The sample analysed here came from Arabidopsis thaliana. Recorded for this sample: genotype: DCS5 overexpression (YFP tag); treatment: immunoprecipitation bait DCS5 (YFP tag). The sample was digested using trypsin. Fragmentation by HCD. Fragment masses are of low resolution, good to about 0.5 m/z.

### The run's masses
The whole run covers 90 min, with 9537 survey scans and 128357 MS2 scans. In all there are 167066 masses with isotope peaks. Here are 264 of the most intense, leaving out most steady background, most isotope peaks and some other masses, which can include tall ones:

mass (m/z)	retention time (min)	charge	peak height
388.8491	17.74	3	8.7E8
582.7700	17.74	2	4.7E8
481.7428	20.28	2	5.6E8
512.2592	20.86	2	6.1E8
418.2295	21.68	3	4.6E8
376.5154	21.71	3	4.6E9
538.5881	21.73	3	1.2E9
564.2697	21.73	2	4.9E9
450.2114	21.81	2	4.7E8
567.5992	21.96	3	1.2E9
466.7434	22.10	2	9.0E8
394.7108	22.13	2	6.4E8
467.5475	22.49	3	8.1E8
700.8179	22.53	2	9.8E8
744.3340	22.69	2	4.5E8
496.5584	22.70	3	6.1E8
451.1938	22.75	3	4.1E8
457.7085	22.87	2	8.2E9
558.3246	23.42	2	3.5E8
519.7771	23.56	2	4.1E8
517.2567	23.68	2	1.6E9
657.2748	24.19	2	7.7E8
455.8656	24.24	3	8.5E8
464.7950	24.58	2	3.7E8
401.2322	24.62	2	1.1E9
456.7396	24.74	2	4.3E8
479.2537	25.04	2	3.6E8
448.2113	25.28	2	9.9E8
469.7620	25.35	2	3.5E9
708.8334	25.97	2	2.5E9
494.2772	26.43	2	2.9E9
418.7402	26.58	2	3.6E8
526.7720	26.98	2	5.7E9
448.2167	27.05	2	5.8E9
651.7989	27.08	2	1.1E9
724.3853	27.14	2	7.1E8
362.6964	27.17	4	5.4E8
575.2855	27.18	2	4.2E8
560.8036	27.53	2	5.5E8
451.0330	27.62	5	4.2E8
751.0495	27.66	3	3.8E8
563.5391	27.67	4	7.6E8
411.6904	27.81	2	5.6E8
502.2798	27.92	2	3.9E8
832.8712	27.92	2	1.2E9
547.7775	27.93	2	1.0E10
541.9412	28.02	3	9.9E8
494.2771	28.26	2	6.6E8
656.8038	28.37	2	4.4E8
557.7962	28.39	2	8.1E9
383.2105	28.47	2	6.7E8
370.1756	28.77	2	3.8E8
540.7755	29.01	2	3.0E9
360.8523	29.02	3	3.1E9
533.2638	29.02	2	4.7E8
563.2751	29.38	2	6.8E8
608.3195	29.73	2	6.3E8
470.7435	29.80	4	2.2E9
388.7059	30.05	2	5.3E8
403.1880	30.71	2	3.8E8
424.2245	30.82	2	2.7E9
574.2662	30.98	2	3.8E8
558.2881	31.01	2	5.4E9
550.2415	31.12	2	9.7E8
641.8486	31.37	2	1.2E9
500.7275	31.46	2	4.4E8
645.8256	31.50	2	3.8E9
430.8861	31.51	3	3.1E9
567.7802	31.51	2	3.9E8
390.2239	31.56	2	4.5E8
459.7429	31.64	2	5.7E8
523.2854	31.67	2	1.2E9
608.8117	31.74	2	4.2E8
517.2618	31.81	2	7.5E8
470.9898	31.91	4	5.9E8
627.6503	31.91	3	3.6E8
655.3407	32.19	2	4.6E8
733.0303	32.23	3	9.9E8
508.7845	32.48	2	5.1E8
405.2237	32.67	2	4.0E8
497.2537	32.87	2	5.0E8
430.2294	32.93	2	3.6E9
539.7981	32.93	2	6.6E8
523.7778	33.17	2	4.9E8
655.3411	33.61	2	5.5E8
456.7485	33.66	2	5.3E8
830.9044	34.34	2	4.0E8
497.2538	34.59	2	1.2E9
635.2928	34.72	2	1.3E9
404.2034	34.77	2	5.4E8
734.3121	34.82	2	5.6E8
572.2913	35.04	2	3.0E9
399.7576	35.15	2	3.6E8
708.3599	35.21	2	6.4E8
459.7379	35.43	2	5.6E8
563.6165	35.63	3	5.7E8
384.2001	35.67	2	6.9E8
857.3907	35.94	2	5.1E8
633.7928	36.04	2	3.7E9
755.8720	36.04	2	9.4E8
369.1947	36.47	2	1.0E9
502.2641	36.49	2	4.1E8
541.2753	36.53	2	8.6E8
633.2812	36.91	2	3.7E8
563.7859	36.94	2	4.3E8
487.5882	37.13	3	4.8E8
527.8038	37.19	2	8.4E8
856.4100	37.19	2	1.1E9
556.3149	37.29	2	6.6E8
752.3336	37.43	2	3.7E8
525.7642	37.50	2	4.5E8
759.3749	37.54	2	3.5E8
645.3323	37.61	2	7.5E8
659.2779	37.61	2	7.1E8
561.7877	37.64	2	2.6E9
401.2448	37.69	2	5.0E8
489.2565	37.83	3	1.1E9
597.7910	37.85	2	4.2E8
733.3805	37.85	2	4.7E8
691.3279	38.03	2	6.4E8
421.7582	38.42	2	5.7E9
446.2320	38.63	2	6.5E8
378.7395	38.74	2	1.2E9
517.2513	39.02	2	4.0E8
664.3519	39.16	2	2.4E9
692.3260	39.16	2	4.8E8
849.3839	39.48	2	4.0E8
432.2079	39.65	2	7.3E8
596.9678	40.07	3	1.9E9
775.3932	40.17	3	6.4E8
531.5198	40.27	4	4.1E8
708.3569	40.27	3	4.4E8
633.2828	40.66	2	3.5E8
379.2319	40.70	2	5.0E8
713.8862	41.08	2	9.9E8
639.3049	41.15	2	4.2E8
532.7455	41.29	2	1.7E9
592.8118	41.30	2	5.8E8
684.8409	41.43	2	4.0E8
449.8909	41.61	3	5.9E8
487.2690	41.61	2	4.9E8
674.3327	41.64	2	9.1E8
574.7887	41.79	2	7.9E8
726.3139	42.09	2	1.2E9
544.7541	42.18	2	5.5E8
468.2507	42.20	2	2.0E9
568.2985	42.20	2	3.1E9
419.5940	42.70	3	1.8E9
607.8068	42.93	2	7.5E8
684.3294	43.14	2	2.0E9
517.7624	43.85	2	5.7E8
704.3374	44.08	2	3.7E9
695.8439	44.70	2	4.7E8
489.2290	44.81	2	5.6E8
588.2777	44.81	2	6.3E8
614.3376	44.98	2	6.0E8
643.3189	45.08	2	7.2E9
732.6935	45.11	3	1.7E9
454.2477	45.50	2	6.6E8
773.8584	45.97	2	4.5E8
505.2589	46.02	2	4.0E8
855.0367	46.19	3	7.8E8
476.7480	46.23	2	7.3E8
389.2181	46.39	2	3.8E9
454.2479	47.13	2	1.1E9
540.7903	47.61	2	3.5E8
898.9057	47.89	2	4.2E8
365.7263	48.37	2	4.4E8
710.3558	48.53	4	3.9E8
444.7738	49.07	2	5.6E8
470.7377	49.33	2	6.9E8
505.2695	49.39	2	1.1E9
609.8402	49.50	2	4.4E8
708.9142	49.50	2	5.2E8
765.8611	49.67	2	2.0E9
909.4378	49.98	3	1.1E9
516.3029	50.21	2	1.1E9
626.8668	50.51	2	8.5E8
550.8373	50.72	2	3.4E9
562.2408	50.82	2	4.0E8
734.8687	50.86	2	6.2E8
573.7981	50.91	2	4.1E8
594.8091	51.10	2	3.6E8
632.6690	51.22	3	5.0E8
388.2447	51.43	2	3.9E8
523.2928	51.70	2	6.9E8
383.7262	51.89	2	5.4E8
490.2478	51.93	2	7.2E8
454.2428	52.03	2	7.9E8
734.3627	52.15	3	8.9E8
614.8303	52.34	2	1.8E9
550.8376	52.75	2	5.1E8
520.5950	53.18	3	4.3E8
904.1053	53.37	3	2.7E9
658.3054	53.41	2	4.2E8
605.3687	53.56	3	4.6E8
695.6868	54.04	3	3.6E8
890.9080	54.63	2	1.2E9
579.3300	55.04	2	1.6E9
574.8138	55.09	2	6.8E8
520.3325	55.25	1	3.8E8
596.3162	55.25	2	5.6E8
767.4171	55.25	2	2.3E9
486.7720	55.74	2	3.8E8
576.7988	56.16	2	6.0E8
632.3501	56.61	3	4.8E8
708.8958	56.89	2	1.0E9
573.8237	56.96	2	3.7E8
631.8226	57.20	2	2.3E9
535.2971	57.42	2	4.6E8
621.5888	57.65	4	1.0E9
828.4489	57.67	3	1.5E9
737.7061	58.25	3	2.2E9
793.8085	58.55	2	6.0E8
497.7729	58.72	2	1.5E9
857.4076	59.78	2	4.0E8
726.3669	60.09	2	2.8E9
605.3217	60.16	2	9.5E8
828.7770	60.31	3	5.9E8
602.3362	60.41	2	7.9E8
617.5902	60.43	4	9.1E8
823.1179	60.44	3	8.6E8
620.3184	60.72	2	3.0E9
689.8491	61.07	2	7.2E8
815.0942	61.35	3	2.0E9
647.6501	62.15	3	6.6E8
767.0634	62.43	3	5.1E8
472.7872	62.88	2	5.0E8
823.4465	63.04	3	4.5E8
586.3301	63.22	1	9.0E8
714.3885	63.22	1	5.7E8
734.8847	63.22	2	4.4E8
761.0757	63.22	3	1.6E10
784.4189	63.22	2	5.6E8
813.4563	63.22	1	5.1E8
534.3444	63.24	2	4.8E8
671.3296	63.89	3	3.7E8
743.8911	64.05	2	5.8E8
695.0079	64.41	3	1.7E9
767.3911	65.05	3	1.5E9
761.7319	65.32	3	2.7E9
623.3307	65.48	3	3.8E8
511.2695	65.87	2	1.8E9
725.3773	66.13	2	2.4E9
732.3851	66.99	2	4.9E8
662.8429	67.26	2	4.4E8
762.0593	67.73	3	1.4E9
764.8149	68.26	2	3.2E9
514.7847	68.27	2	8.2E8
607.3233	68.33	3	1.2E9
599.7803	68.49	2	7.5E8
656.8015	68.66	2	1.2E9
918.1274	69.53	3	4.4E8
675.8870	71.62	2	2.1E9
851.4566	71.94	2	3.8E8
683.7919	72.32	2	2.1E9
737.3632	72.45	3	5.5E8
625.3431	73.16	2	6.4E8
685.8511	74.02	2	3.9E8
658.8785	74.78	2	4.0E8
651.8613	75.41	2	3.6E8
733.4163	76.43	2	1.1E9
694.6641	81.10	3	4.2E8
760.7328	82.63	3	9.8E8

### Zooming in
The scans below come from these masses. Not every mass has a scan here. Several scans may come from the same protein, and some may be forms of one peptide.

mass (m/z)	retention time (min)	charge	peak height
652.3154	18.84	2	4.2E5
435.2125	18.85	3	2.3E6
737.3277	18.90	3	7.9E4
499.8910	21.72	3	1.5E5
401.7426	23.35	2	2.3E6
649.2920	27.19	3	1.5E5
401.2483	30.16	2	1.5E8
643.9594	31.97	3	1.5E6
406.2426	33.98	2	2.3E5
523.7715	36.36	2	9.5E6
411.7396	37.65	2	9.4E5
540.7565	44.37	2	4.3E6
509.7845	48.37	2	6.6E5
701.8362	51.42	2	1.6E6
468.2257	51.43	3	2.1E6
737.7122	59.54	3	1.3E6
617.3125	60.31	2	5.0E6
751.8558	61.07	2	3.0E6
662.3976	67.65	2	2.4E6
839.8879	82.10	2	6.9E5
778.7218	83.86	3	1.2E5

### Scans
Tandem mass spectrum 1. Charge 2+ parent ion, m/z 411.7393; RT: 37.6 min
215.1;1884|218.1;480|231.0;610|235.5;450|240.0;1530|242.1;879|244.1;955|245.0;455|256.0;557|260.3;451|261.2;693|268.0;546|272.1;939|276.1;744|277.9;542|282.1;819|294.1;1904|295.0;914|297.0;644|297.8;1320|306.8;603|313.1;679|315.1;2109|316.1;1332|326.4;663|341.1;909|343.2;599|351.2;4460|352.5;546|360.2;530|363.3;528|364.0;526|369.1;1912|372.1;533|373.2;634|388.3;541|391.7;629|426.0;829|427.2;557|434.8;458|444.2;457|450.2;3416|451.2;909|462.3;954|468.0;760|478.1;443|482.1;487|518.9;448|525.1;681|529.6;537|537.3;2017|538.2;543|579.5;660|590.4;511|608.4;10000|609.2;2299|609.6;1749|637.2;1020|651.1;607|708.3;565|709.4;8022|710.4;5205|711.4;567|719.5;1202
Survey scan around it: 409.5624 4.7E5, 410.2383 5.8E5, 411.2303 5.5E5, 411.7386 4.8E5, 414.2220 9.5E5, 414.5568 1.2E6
Peaks accounted for:
215.1 b2
276.1 y2-H2O
294.1 y2
315.1 a3
343.2 b3
462.3 y4-H2O
590.4 y5-H2O
608.4 y5
609.2 y5 M+1
709.4 y6
Interpretation: ITKGEFK
Estimated confidence: 0.60
Other possibilities: none

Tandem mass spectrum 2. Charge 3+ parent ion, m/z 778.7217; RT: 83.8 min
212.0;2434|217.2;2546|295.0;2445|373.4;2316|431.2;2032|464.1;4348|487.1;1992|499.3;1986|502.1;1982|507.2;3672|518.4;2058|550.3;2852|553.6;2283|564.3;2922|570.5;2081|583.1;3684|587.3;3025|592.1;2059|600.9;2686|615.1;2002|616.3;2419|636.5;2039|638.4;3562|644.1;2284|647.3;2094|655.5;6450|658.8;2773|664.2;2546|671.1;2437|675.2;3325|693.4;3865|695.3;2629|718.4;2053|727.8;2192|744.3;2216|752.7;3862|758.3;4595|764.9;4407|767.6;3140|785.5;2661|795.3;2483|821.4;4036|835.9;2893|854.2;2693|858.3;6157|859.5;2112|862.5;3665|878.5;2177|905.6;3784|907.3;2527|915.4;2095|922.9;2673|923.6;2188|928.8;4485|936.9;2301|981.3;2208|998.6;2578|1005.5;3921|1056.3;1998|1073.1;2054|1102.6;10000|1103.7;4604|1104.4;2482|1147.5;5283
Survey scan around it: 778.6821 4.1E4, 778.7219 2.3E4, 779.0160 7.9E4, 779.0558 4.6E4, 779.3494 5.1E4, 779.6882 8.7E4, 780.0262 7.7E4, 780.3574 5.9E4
Peaks accounted for:
499.3 y4-H2O
616.3 y5
647.3 a7
658.8 y11²⁺
675.2 b7
744.3 a8
854.2 b9-NH3
858.3 y7
859.5 y7 M+1
923.6 y16²⁺
1005.5 y8
1102.6 y9
1103.7 y9 M+1
Interpretation: ENSASEGPVFDVPFELVELQK
Estimated confidence: 0.90
Other possibilities: none
From: Protein kinase superfamily protein (AN1_LOCUS10583, A0A654F213)

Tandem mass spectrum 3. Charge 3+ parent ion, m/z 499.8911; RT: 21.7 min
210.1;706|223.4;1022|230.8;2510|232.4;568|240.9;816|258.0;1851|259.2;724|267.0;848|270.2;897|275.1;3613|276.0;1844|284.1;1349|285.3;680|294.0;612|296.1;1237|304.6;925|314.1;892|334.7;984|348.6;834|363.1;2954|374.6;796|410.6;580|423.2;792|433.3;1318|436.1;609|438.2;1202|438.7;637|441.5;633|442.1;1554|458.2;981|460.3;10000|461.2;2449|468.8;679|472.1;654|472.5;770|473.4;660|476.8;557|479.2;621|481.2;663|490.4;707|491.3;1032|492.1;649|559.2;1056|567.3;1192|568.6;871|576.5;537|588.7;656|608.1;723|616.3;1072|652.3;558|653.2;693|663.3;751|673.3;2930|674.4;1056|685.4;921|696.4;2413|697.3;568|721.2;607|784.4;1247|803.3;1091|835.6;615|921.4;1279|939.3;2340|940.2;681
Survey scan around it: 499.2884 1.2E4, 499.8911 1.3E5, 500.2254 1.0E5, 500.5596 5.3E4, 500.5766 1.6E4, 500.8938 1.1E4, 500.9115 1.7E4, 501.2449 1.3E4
Peaks accounted for:
230.8 y4²⁺
275.1 b2
284.1 b4²⁺
314.1 b8³⁺
348.6 b5²⁺
363.1 y3
438.2 b3
442.1 b7²⁺ or y4-H2O
460.3 y4
461.2 y4 M+1
559.2 y5
567.3 b4
568.6 b10²⁺
616.3 y6
673.3 y7
674.4 y7 M+1
696.4 b5
697.3 b5 M+1
939.3 b8
940.2 b8 M+1
Interpretation: HHYEEEGGVPSEK
Estimated confidence: 0.99
Other possibilities: none
From: Protein CROWDED NUCLEI 4 (CRWN4, Q9FLH0)

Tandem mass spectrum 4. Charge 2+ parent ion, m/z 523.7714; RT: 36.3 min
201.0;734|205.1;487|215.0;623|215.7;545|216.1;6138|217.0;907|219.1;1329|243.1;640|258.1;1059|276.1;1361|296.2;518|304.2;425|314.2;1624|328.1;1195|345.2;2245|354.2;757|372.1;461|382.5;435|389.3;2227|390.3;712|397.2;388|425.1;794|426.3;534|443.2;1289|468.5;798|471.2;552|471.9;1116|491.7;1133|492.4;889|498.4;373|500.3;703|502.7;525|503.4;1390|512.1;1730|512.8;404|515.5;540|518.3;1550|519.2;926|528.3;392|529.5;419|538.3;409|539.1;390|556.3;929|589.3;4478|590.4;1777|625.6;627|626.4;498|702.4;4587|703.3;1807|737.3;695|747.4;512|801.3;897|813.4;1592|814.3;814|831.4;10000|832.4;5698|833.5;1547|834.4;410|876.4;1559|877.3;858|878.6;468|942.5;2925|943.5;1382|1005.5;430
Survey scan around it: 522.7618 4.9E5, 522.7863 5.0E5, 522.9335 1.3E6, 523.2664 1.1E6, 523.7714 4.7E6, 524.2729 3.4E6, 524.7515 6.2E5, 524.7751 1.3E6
Peaks accounted for:
216.1 b2
258.1 y2-H2O
276.1 y2
328.1 b3-NH3
345.2 b3
372.1 y3-NH3
389.3 y3
390.3 y3 M+1
500.3 y4-H2O
518.3 y4
589.3 y5
590.4 y5 M+1
702.4 y6
703.3 y6 M+1
831.4 y7
832.4 y7 M+1
942.5 y8-NH3
943.5 y8-NH3 M+1
Interpretation: SQELAELEK
Estimated confidence: 0.99
Other possibilities: none
From: Protein CROWDED NUCLEI 4 (CRWN4, Q9FLH0)

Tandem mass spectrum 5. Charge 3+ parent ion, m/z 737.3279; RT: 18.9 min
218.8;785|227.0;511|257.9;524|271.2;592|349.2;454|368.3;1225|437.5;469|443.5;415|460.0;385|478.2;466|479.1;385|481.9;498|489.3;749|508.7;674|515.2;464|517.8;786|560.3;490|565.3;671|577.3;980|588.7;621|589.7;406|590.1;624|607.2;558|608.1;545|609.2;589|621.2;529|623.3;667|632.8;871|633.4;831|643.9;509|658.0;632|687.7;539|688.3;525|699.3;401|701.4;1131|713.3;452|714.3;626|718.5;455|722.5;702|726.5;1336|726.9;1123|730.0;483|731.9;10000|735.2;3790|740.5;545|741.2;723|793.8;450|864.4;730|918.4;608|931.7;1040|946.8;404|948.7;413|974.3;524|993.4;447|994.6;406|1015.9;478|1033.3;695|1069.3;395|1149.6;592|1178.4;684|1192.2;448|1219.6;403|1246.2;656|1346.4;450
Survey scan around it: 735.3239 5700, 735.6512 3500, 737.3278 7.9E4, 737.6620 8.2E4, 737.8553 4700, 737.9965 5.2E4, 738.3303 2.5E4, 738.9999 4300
Peaks accounted for:
349.2 y3
368.3 b6²⁺ or y6²⁺
478.2 y4
590.1 y5-NH3
607.2 y5
621.2 b5
632.8 y11²⁺
735.2 y6 or b6
864.4 y7
931.7 b16²⁺
1033.3 b9
1346.4 b12
Interpretation: DRYEGNPNSGQQEKEESSR
Estimated confidence: 0.90
Other possibilities: none
From: AP-3 complex subunit delta (DELTA-ADR, Q9C744)

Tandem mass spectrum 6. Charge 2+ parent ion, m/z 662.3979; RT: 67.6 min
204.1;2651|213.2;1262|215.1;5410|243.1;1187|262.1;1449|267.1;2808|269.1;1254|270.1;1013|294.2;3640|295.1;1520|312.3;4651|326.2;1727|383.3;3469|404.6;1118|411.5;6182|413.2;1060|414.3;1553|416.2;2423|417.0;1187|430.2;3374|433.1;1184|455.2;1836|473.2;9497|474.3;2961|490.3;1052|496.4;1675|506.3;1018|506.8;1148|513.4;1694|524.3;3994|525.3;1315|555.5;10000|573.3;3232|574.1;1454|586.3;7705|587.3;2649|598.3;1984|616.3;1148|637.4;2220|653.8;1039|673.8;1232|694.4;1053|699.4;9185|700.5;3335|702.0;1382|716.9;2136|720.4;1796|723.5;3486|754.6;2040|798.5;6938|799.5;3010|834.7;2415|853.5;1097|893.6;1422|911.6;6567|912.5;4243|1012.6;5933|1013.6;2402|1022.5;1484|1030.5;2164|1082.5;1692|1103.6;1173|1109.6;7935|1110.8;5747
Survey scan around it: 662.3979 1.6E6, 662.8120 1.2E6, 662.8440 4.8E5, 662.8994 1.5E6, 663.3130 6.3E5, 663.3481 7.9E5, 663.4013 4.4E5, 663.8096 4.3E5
Peaks accounted for:
204.1 y2
215.1 b2
294.2 b3-H2O or y6²⁺
312.3 b3
413.2 b4
416.2 y4
455.2 y5-H2O
473.2 y5
474.3 y5 M+1
506.8 y10²⁺
555.5 y11²⁺
586.3 y6
587.3 y6 M+1
699.4 y7
700.5 y7 M+1
720.4 b7-H2O
798.5 y8
799.5 y8 M+1
893.6 y9-H2O
911.6 y9
912.5 y9 M+1
1012.6 y10
1013.6 y10 M+1
1109.6 y11
1110.8 y11 M+1
Interpretation: TLPTLVILGPDGK
Estimated confidence: 0.99
Other possibilities: none
From: Probable nucleoredoxin 1 (At1g60420, O80763)

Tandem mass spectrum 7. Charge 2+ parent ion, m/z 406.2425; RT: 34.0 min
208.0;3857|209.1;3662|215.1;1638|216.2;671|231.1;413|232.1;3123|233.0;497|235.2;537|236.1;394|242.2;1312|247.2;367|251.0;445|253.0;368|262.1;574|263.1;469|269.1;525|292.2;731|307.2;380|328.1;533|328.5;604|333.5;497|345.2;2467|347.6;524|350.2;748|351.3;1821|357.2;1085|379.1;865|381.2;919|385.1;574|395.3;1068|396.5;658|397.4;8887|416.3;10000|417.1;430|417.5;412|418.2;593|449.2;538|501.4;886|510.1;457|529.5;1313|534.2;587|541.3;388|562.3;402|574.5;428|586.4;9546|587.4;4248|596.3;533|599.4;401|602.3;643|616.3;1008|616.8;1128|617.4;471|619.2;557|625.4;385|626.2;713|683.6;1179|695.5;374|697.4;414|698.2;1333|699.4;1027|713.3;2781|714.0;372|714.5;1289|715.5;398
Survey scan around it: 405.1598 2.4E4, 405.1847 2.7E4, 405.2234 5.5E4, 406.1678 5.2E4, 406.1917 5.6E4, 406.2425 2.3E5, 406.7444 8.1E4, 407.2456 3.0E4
Peaks accounted for:
208.0 b2-H2O
215.1 y2-NH3
232.1 y2
345.2 y3
379.1 b4-NH3
397.4 prec-H2O²⁺
416.3 y4
529.5 y5
562.3 b6-H2O
586.4 y6
587.4 y6 M+1
683.6 y7
Interpretation: QPGIAIGR
Estimated confidence: 0.95
Other possibilities: none
From: PHD finger-like domain-containing protein 5B (At1g07170, Q0WMV8)

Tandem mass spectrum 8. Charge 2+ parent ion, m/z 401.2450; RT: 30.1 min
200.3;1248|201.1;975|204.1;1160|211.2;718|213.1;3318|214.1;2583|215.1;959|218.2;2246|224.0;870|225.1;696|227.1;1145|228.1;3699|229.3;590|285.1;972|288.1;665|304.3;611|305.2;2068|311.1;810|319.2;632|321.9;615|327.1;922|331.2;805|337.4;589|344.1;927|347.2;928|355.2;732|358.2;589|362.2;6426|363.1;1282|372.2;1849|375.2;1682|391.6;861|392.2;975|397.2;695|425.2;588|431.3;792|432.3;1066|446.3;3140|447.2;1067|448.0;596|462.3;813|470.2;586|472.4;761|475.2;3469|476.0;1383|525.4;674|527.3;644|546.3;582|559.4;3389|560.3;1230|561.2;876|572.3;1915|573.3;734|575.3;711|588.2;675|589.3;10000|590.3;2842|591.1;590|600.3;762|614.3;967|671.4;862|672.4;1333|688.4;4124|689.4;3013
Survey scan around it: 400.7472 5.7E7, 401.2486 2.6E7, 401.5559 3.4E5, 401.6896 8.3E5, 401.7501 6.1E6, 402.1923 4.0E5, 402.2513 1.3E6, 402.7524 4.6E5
Peaks accounted for:
213.1 b2
218.2 y2
288.1 y3-NH3
305.2 y3
327.1 b3
344.1 y4-H2O
362.2 y4
363.1 y4 M+1
392.2 prec-H2O²⁺
475.2 y5
476.0 y5 M+1
572.3 y6-NH3
573.3 y6-NH3 M+1
589.3 y6
590.3 y6 M+1
671.4 y7-NH3
688.4 y7
Interpretation: IVNLGSAK
Estimated confidence: 0.99
Other possibilities: none
From: PHD finger-like domain-containing protein 5B (At1g07170, Q0WMV8)

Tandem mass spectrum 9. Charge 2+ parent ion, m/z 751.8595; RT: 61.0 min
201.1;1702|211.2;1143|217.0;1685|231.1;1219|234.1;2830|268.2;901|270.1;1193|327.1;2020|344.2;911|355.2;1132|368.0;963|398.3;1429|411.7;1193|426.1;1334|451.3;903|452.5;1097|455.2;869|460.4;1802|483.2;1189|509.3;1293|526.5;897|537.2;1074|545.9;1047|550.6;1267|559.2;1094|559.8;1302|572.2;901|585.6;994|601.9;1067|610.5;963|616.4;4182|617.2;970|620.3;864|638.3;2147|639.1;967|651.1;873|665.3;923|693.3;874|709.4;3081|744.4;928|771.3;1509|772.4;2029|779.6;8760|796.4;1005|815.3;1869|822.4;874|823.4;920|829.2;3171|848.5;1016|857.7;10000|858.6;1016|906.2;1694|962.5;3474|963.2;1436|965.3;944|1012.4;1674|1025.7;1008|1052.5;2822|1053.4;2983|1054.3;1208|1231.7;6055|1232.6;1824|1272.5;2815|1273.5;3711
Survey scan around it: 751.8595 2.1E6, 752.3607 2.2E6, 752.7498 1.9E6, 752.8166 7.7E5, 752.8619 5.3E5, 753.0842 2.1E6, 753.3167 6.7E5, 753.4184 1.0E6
Peaks accounted for:
231.1 y2
270.1 y3-H2O
451.3 y4
509.3 b5
610.5 a6
620.3 b6-H2O
638.3 b6
639.1 b6 M+1
709.4 b7
822.4 b8
1052.5 b10
1272.5 b12
Interpretation: HSNVAEAIDDYGVL
Estimated confidence: 0.80
Other possibilities: none
From: Probable nucleoredoxin 1 (At1g60420, O80763), if the peptide is right

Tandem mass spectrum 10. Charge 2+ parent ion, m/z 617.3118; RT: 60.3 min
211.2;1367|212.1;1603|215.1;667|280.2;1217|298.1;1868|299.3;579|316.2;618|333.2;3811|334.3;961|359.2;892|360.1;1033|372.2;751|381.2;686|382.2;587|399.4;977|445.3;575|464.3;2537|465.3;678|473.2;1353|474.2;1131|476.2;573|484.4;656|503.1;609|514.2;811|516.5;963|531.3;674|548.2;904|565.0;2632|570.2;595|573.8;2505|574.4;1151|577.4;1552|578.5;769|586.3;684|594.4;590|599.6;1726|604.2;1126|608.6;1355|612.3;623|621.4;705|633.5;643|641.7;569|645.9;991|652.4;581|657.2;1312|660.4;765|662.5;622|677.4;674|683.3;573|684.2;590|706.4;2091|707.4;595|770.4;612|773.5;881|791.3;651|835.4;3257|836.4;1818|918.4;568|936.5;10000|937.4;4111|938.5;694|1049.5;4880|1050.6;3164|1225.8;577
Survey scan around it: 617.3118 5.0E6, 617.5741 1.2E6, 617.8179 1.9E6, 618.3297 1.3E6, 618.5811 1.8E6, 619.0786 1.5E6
Peaks accounted for:
280.2 b3-H2O
298.1 b3
316.2 y2-NH3
333.2 y2
381.2 b4-H2O
464.3 y3
465.3 y3 M+1
565.0 y9-H2O²⁺
573.8 y9²⁺
577.4 y4
578.5 y4 M+1
608.6 prec-H2O²⁺
657.2 b6
706.4 y5
707.4 y5 M+1
770.4 b7
835.4 y6
836.4 y6 M+1
918.4 y7-H2O
936.5 y7
937.4 y7 M+1
1049.5 y8
1050.6 y8 M+1
Interpretation: SPLTEEIMWK
Estimated confidence: 0.99
Other possibilities: none
From: Protein CROWDED NUCLEI 4 (CRWN4, Q9FLH0)

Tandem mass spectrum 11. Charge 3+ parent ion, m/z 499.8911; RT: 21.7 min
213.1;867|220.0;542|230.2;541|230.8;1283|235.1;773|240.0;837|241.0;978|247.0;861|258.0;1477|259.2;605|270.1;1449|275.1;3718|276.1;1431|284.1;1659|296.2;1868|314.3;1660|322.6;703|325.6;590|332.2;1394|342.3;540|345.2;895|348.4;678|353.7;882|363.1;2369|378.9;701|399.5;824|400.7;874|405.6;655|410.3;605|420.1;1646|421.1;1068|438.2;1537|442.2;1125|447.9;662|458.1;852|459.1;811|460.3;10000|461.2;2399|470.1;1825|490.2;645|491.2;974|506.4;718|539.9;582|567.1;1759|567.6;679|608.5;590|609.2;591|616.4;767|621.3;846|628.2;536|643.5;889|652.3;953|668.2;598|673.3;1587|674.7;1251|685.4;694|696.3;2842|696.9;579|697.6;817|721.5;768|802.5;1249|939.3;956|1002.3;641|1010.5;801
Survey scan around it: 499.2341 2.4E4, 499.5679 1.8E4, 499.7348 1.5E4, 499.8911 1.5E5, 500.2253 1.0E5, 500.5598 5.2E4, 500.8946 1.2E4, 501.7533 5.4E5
The same precursor as scan 3 and at about the same time. Shared peaks include that scan's b4²⁺, b5, b8, y3, y4, y4²⁺, y6 and y7.
Peaks accounted for:
230.8 y4²⁺
247.0 a2
275.1 b2
284.1 b4²⁺
345.2 y3-H2O
363.1 y3
410.3 a3
420.1 b3-H2O
438.2 b3
460.3 y4
461.2 y4 M+1
470.1 b8²⁺
567.1 b4
616.4 y6
673.3 y7
696.3 b5
802.5 y8
939.3 b8
Interpretation: HHYEEEGGVPSEK
Estimated confidence: 0.99
Other possibilities: none
From: Protein CROWDED NUCLEI 4 (CRWN4, Q9FLH0)

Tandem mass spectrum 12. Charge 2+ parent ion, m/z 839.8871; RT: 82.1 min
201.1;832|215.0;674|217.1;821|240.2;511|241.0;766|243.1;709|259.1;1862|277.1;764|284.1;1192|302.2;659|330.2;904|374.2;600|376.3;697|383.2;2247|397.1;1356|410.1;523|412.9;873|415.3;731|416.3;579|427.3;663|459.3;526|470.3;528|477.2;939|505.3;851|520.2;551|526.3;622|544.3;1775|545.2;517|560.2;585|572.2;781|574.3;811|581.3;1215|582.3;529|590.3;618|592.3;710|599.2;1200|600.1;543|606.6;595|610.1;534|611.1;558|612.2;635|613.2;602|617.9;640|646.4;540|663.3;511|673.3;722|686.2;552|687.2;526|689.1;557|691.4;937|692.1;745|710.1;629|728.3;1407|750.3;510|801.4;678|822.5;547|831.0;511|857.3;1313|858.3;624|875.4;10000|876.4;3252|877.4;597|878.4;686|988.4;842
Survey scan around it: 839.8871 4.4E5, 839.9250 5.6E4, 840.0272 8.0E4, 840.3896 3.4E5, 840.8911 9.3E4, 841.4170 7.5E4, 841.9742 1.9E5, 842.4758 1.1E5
Peaks accounted for:
259.1 y2-H2O
277.1 y2
284.1 b3-H2O
302.2 b3
397.1 b4-H2O
415.3 b4
526.3 b5-H2O
544.3 b5
545.2 b5 M+1
590.3 y5-H2O
663.3 a6
673.3 b6-H2O
691.4 b6
857.3 y8-H2O
858.3 y8-H2O M+1
875.4 y8
876.4 y8 M+1
988.4 y9
Interpretation: DVSLEFIPGLDSEEE
Estimated confidence: 0.99
Other possibilities: none
From: Peptidyl-prolyl cis-trans isomerase FKBP16-3, chloroplastic (FKBP16-3, O22870)

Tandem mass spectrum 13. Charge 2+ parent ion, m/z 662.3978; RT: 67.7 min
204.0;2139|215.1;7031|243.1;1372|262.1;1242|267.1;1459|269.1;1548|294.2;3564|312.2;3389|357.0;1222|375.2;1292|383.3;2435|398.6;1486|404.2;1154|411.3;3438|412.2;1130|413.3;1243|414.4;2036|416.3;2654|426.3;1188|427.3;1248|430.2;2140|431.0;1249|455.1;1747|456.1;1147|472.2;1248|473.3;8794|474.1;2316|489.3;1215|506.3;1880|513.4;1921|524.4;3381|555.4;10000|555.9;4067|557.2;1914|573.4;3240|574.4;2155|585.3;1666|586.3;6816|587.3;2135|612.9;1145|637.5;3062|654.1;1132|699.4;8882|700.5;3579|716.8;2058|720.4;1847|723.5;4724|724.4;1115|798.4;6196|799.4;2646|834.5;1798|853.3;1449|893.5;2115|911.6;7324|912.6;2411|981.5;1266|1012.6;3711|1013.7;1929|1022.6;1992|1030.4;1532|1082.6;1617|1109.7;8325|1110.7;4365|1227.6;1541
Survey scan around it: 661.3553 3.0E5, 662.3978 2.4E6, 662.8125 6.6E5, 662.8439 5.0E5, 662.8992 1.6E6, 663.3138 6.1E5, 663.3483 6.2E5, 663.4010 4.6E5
The same precursor as scan 6 and at about the same time. Shared peaks include scan 6's y5, y6, y7, y8, y9, y10, y11 and y11²⁺.
Peaks accounted for:
204.0 y2
215.1 b2
294.2 b3-H2O
312.2 b3
413.3 b4
416.3 y4
473.3 y5
474.1 y5 M+1
555.4 y11²⁺
586.3 y6
587.3 y6 M+1
699.4 y7
700.5 y7 M+1
720.4 b7-H2O
798.4 y8
799.4 y8 M+1
893.5 y9-H2O
911.6 y9
912.6 y9 M+1
1012.6 y10
1013.7 y10 M+1
1109.7 y11
1110.7 y11 M+1
Interpretation: TLPTLVILGPDGK
Estimated confidence: 0.99
Other possibilities: none
From: Probable nucleoredoxin 1 (At1g60420, O80763)

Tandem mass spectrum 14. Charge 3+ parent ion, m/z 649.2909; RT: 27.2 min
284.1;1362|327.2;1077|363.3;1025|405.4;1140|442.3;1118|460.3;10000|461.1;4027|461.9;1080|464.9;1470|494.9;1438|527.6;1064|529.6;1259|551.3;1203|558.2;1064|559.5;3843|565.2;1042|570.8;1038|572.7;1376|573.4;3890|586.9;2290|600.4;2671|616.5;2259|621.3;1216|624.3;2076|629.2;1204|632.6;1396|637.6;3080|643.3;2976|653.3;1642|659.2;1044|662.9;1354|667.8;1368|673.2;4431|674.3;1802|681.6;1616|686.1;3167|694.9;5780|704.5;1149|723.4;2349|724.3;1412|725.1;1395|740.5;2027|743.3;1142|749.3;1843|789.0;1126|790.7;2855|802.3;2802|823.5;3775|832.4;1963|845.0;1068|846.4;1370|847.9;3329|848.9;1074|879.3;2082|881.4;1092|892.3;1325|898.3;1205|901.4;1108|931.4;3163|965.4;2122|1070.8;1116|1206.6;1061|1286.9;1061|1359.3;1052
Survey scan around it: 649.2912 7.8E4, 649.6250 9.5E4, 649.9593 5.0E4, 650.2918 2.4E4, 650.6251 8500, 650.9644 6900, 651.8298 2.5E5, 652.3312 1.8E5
Relative to scan 3, this peptide measures about 448.20 Da heavier. The peaks in common include scan 3's y3, y4, y5, y6 and y7. Shifted by that mass, divided by the ion's charge: that scan's b2 to 723.4 (b6 here), b5²⁺ to 572.7 (b9²⁺ here).
Peaks accounted for:
363.3 y3
442.3 y4-H2O
460.3 y4
461.1 y4 M+1
559.5 y5
572.7 b9²⁺
586.9 y15³⁺
616.5 y6
637.6 b10²⁺
673.2 y7
674.3 y7 M+1
723.4 b6
724.3 b6 M+1
749.3 y13²⁺
802.3 y8
879.3 y15²⁺
931.4 y9
Interpretation: STLM[Oxidation]HHYEEEGGVPSEK
Estimated confidence: 0.99
Other possibilities: none
From: Protein CROWDED NUCLEI 4 (CRWN4, Q9FLH0)

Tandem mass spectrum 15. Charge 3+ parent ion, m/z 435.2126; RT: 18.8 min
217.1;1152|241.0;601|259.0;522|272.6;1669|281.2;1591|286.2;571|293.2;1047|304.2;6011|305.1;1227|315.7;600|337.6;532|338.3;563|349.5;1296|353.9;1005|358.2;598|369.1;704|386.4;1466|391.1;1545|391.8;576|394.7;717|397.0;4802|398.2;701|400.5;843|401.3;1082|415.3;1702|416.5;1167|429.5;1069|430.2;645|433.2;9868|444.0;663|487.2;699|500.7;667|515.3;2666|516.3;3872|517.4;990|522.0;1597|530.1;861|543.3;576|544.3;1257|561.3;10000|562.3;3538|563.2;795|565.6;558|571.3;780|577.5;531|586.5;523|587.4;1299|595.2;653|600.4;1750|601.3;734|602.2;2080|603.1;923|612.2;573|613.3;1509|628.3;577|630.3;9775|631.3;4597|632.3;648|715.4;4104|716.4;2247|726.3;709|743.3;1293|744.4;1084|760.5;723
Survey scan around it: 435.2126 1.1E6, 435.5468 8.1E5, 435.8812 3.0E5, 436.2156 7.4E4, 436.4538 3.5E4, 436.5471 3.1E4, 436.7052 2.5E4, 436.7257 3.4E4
Peaks accounted for:
217.1 a2 or y3²⁺
281.2 y4²⁺
286.2 y2-H2O
304.2 y2
315.7 b5²⁺
337.6 y5²⁺
394.7 y6²⁺
397.0 y9³⁺
401.3 b3
429.5 prec-H2O³⁺
433.2 y3
516.3 b4
517.4 b4 M+1
543.3 y4-H2O
544.3 y4-NH3
561.3 y4
562.3 y4 M+1
612.2 b5-H2O
630.3 b5
631.3 b5 M+1
726.3 b6-NH3
743.3 b6
Interpretation: DERDNIKEER
Estimated confidence: 0.99
Other possibilities: none
From: Protein CROWDED NUCLEI 4 (CRWN4, Q9FLH0)

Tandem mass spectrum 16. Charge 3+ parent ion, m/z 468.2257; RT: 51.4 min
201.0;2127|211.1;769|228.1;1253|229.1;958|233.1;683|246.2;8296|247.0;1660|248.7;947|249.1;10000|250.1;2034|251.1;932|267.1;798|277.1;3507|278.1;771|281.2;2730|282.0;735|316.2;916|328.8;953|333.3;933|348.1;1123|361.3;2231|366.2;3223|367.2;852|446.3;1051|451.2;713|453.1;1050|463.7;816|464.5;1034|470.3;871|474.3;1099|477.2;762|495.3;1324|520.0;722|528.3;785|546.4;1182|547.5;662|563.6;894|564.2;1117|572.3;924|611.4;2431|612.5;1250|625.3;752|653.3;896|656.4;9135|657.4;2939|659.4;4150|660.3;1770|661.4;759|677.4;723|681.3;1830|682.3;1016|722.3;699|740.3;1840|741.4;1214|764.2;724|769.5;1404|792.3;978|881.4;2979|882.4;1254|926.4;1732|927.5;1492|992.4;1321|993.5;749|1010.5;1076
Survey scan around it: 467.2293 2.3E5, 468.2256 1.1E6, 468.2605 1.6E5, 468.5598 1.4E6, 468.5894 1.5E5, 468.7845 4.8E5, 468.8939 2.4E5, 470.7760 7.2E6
Peaks accounted for:
228.1 y2-H2O
246.2 y2
249.1 a2
277.1 b2
348.1 b3
361.3 y3
463.7 y7²⁺
474.3 y4
477.2 b4
528.3 y8²⁺
564.2 y9²⁺
611.4 y5
612.5 y5 M+1
722.3 y6-H2O
740.3 y6
792.3 b6
926.4 y7
Interpretation: FEAEWEHIDVK
Estimated confidence: 0.99
Other possibilities: none
From: Protein CROWDED NUCLEI 4 (CRWN4, Q9FLH0)

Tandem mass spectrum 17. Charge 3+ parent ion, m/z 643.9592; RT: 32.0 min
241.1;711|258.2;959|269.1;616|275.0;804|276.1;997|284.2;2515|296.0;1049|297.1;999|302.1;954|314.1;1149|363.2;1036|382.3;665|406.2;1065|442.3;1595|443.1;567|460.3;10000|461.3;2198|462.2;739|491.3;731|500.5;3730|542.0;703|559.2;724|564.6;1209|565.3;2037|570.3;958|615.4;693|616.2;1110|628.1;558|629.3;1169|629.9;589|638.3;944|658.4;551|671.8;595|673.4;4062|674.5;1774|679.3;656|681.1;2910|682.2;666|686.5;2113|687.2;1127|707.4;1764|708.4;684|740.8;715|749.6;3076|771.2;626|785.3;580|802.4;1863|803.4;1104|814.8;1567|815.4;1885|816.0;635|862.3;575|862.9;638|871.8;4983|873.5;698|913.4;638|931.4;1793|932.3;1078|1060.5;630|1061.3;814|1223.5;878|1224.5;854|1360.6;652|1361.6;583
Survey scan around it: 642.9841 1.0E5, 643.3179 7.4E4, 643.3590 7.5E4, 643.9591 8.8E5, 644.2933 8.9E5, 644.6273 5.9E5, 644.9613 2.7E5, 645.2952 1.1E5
Compared with scan 14, the neutral mass is about 16.00 Da lighter. Shared peaks include scan 14's y3, y4, y5, y6, y7, y8, y9 and y13²⁺. Moved by the same mass, divided by the ion's charge: that scan's b6 to 707.4, b9²⁺ to 564.6, b10²⁺ to 629.3.
Peaks accounted for:
258.2 y2-H2O
276.1 y2
284.2 b3-H2O
302.1 b3
363.2 y3
442.3 y4-H2O
443.1 y4-H2O M+1
460.3 y4
461.3 y4 M+1
500.5 b8²⁺
559.2 y5
564.6 b9²⁺
570.3 b5
616.2 y6
629.3 b10²⁺
638.3 prec-H2O³⁺
671.8 y12-H2O²⁺
673.4 y7
674.5 y7 M+1
679.3 a6
681.1 y12²⁺
686.5 b12²⁺
707.4 b6
708.4 b6 M+1
749.6 y13²⁺
802.4 y8
803.4 y8 M+1
814.8 y14²⁺
871.8 y15²⁺
931.4 y9
932.3 y9 M+1
1060.5 y10
1223.5 y11
1224.5 y11 M+1
1360.6 y12
1361.6 y12 M+1
Interpretation: STLMHHYEEEGGVPSEK
Estimated confidence: 0.99
Other possibilities: none
From: Protein CROWDED NUCLEI 4 (CRWN4, Q9FLH0)

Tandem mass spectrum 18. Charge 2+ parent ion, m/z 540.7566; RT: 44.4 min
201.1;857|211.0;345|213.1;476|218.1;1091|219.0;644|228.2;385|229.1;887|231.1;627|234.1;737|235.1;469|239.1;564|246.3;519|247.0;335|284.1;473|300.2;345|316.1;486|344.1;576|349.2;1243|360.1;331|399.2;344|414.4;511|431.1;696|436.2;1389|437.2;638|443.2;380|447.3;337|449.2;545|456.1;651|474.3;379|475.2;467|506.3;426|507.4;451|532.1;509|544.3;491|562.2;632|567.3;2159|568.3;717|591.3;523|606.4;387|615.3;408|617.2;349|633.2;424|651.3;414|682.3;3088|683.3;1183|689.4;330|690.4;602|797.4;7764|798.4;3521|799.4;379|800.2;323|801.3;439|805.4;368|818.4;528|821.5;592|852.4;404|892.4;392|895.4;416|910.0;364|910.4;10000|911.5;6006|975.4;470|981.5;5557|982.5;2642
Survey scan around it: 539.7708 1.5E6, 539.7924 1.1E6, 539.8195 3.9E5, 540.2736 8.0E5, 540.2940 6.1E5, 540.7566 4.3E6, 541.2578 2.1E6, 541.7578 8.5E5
Peaks accounted for:
201.1 y2-NH3
218.1 y2
349.2 y3
399.2 b4
436.2 y4
567.3 y5
568.3 y5 M+1
682.3 y6
683.3 y6 M+1
797.4 y7
798.4 y7 M+1
892.4 y8-H2O
910.4 y8
911.5 y8 M+1
981.5 y9
982.5 y9 M+1
Interpretation: VALDDMSMAK
Estimated confidence: 0.99
Other possibilities: none
From: Protein CROWDED NUCLEI 4 (CRWN4, Q9FLH0)

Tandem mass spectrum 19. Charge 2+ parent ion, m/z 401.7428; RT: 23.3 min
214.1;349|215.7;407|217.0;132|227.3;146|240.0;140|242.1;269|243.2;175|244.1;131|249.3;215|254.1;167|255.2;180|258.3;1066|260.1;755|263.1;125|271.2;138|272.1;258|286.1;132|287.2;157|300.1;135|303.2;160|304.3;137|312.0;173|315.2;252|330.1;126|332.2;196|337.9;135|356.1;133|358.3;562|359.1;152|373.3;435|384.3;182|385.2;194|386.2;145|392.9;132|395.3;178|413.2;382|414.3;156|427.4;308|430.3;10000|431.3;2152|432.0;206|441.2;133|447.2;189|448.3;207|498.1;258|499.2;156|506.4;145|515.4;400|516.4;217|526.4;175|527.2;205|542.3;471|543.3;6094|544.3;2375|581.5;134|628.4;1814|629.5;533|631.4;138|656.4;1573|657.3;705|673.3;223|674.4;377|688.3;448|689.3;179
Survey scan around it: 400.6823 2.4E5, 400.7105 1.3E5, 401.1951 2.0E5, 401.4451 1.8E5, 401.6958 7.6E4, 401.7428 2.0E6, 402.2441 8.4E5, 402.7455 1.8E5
Peaks accounted for:
214.1 b2
242.1 y2-H2O
260.1 y2
315.2 b3
373.3 y3
413.2 b4-NH3
430.3 b4
431.3 b4 M+1
543.3 b5
544.3 b5 M+1
628.4 a6
656.4 b6
657.3 b6 M+1
Interpretation: GRTDILK
Estimated confidence: 0.65
Other possibilities: none
From: ATP-dependent zinc metalloprotease FTSH 2, chloroplastic (FTSH2, O80860) (or a close relative), if the peptide is right

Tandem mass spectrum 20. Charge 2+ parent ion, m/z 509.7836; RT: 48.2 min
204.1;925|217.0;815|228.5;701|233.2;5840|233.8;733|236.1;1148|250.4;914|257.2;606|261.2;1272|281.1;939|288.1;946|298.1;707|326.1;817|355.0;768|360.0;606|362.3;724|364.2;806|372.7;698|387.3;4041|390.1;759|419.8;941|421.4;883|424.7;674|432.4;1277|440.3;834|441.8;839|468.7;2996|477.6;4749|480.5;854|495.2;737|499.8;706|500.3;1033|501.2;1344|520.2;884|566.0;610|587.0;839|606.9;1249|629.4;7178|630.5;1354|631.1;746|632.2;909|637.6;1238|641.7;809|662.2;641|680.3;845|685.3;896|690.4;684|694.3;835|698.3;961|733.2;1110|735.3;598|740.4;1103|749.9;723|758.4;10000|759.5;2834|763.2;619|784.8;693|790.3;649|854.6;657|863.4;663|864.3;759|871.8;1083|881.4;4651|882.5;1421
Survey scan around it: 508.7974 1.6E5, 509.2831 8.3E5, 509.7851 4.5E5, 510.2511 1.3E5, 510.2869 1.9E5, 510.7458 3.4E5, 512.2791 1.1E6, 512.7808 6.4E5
Peaks accounted for:
233.2 a2
261.2 b2
288.1 y2
362.3 a3
387.3 y3
390.1 b3
629.4 y5
630.5 y5 M+1
632.2 b5
758.4 y6
759.5 y6 M+1
854.6 y7-NH3
Interpretation: M[Oxidation]LEEIVIR
Estimated confidence: 0.99
Other possibilities: none
From: Octanoyltransferase LIP2p, chloroplastic (LIP2P, Q948J9)

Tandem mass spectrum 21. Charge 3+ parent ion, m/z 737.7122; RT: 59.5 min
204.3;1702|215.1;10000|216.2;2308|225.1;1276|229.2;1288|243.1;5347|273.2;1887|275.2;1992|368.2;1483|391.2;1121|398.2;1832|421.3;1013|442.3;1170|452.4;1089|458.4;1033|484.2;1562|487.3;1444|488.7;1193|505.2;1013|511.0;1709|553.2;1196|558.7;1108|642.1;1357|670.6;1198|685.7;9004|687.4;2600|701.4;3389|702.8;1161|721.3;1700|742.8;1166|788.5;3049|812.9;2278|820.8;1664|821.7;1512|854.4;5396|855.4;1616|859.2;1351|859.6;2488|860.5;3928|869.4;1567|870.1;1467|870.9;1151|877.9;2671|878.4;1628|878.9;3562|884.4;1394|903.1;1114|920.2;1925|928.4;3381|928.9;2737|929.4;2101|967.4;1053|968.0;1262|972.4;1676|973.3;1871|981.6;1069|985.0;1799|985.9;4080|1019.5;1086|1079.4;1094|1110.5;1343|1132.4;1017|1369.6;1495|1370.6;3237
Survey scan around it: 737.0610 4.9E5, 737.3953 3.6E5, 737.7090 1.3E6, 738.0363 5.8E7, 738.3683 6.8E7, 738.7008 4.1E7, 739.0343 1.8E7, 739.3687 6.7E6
Peaks accounted for:
204.3 y2
215.1 a2
225.1 b2-H2O
243.1 b2
275.2 y3
505.2 y5
553.2 b5-H2O
685.7 y13²⁺
701.4 y7
788.5 y8
854.4 b16²⁺
859.6 y9
877.9 y17²⁺
928.4 y18²⁺
972.4 y10
985.0 y19²⁺
1369.6 y13
Interpretation: EILTNGTLPYHIASPVDDAGK
Estimated confidence: 0.99
Other possibilities: none
From: Protein kinase superfamily protein (AN1_LOCUS10583, A0A654F213)

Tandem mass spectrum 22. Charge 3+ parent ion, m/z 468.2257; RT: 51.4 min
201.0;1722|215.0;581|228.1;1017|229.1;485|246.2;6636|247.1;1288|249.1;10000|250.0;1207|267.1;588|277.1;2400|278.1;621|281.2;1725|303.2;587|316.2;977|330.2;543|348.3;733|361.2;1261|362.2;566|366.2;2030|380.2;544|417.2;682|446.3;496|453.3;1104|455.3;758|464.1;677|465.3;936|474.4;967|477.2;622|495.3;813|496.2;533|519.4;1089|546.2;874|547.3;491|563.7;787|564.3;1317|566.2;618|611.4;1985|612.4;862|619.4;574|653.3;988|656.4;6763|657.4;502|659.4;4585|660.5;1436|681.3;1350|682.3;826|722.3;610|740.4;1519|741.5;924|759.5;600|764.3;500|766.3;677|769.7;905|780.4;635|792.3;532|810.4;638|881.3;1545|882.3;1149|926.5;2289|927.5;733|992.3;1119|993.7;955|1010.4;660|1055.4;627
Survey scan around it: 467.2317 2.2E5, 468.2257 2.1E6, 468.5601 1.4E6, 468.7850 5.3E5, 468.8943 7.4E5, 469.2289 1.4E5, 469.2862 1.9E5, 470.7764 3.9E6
The same precursor as scan 16 and at about the same time. Shared peaks include scan 16's b6, y2, y3, y4, y5, y6, y7 and y9²⁺.
Peaks accounted for:
228.1 y2-H2O
246.2 y2
249.1 a2
277.1 b2
330.2 b3-H2O
348.3 b3
361.2 y3
465.3 b7²⁺
474.4 y4
477.2 b4
519.4 y8-H2O²⁺
564.3 y9²⁺
611.4 y5
612.4 y5 M+1
740.4 y6
741.5 y6 M+1
792.3 b6
926.5 y7
927.5 y7 M+1
1055.4 y8
Interpretation: FEAEWEHIDVK
Estimated confidence: 0.99
Other possibilities: none
From: Protein CROWDED NUCLEI 4 (CRWN4, Q9FLH0)

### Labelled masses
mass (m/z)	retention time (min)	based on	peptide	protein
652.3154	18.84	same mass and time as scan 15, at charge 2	DERDNIKEER	CRWN4
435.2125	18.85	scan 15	DERDNIKEER	CRWN4
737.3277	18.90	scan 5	DRYEGNPNSGQQEKEESSR	DELTA-ADR
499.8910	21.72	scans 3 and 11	HHYEEEGGVPSEK	CRWN4
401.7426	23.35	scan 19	GRTDILK (uncertain)	FTSH2 (or a close relative), if the peptide is right
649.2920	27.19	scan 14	STLM[Oxidation]HHYEEEGGVPSEK	CRWN4
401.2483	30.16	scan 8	IVNLGSAK	At1g07170
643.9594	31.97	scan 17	STLMHHYEEEGGVPSEK	CRWN4
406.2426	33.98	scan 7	QPGIAIGR	At1g07170
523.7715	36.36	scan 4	SQELAELEK	CRWN4
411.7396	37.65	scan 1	ITKGEFK (uncertain)	-
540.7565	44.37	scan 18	VALDDMSMAK	CRWN4
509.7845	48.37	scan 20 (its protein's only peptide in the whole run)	M[Oxidation]LEEIVIR	LIP2P (rests on one peptide)
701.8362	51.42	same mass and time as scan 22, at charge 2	FEAEWEHIDVK	CRWN4
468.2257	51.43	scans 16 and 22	FEAEWEHIDVK	CRWN4
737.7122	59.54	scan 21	EILTNGTLPYHIASPVDDAGK	Protein kinase superfamily protein (A0A654F213)
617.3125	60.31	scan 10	SPLTEEIMWK	CRWN4
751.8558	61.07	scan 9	HSNVAEAIDDYGVL (uncertain)	At1g60420, if the peptide is right
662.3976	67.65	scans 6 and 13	TLPTLVILGPDGK	At1g60420
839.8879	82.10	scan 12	DVSLEFIPGLDSEEE	FKBP16-3
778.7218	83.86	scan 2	ENSASEGPVFDVPFELVELQK	Protein kinase superfamily protein (A0A654F213)

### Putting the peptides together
- Scans 2 and 21: 2 peptides of Protein kinase superfamily protein (AN1_LOCUS10583, A0A654F213). These scans cover residues 57-77 and 406-426 of its 698 residues.
- Scans 3, 4, 10, 11, 14, 15, 16, 17, 18 and 22: 7 peptides of Protein CROWDED NUCLEI 4 (CRWN4, Q9FLH0). These scans cover residues 33-42, 274-282, 531-541, 565-574, 746-755 and 834-850 of its 1010 residues.
- Scans 7 and 8: 2 peptides of PHD finger-like domain-containing protein 5B (At1g07170, Q0WMV8). These scans cover residues 14-21 and 88-95 of its 110 residues.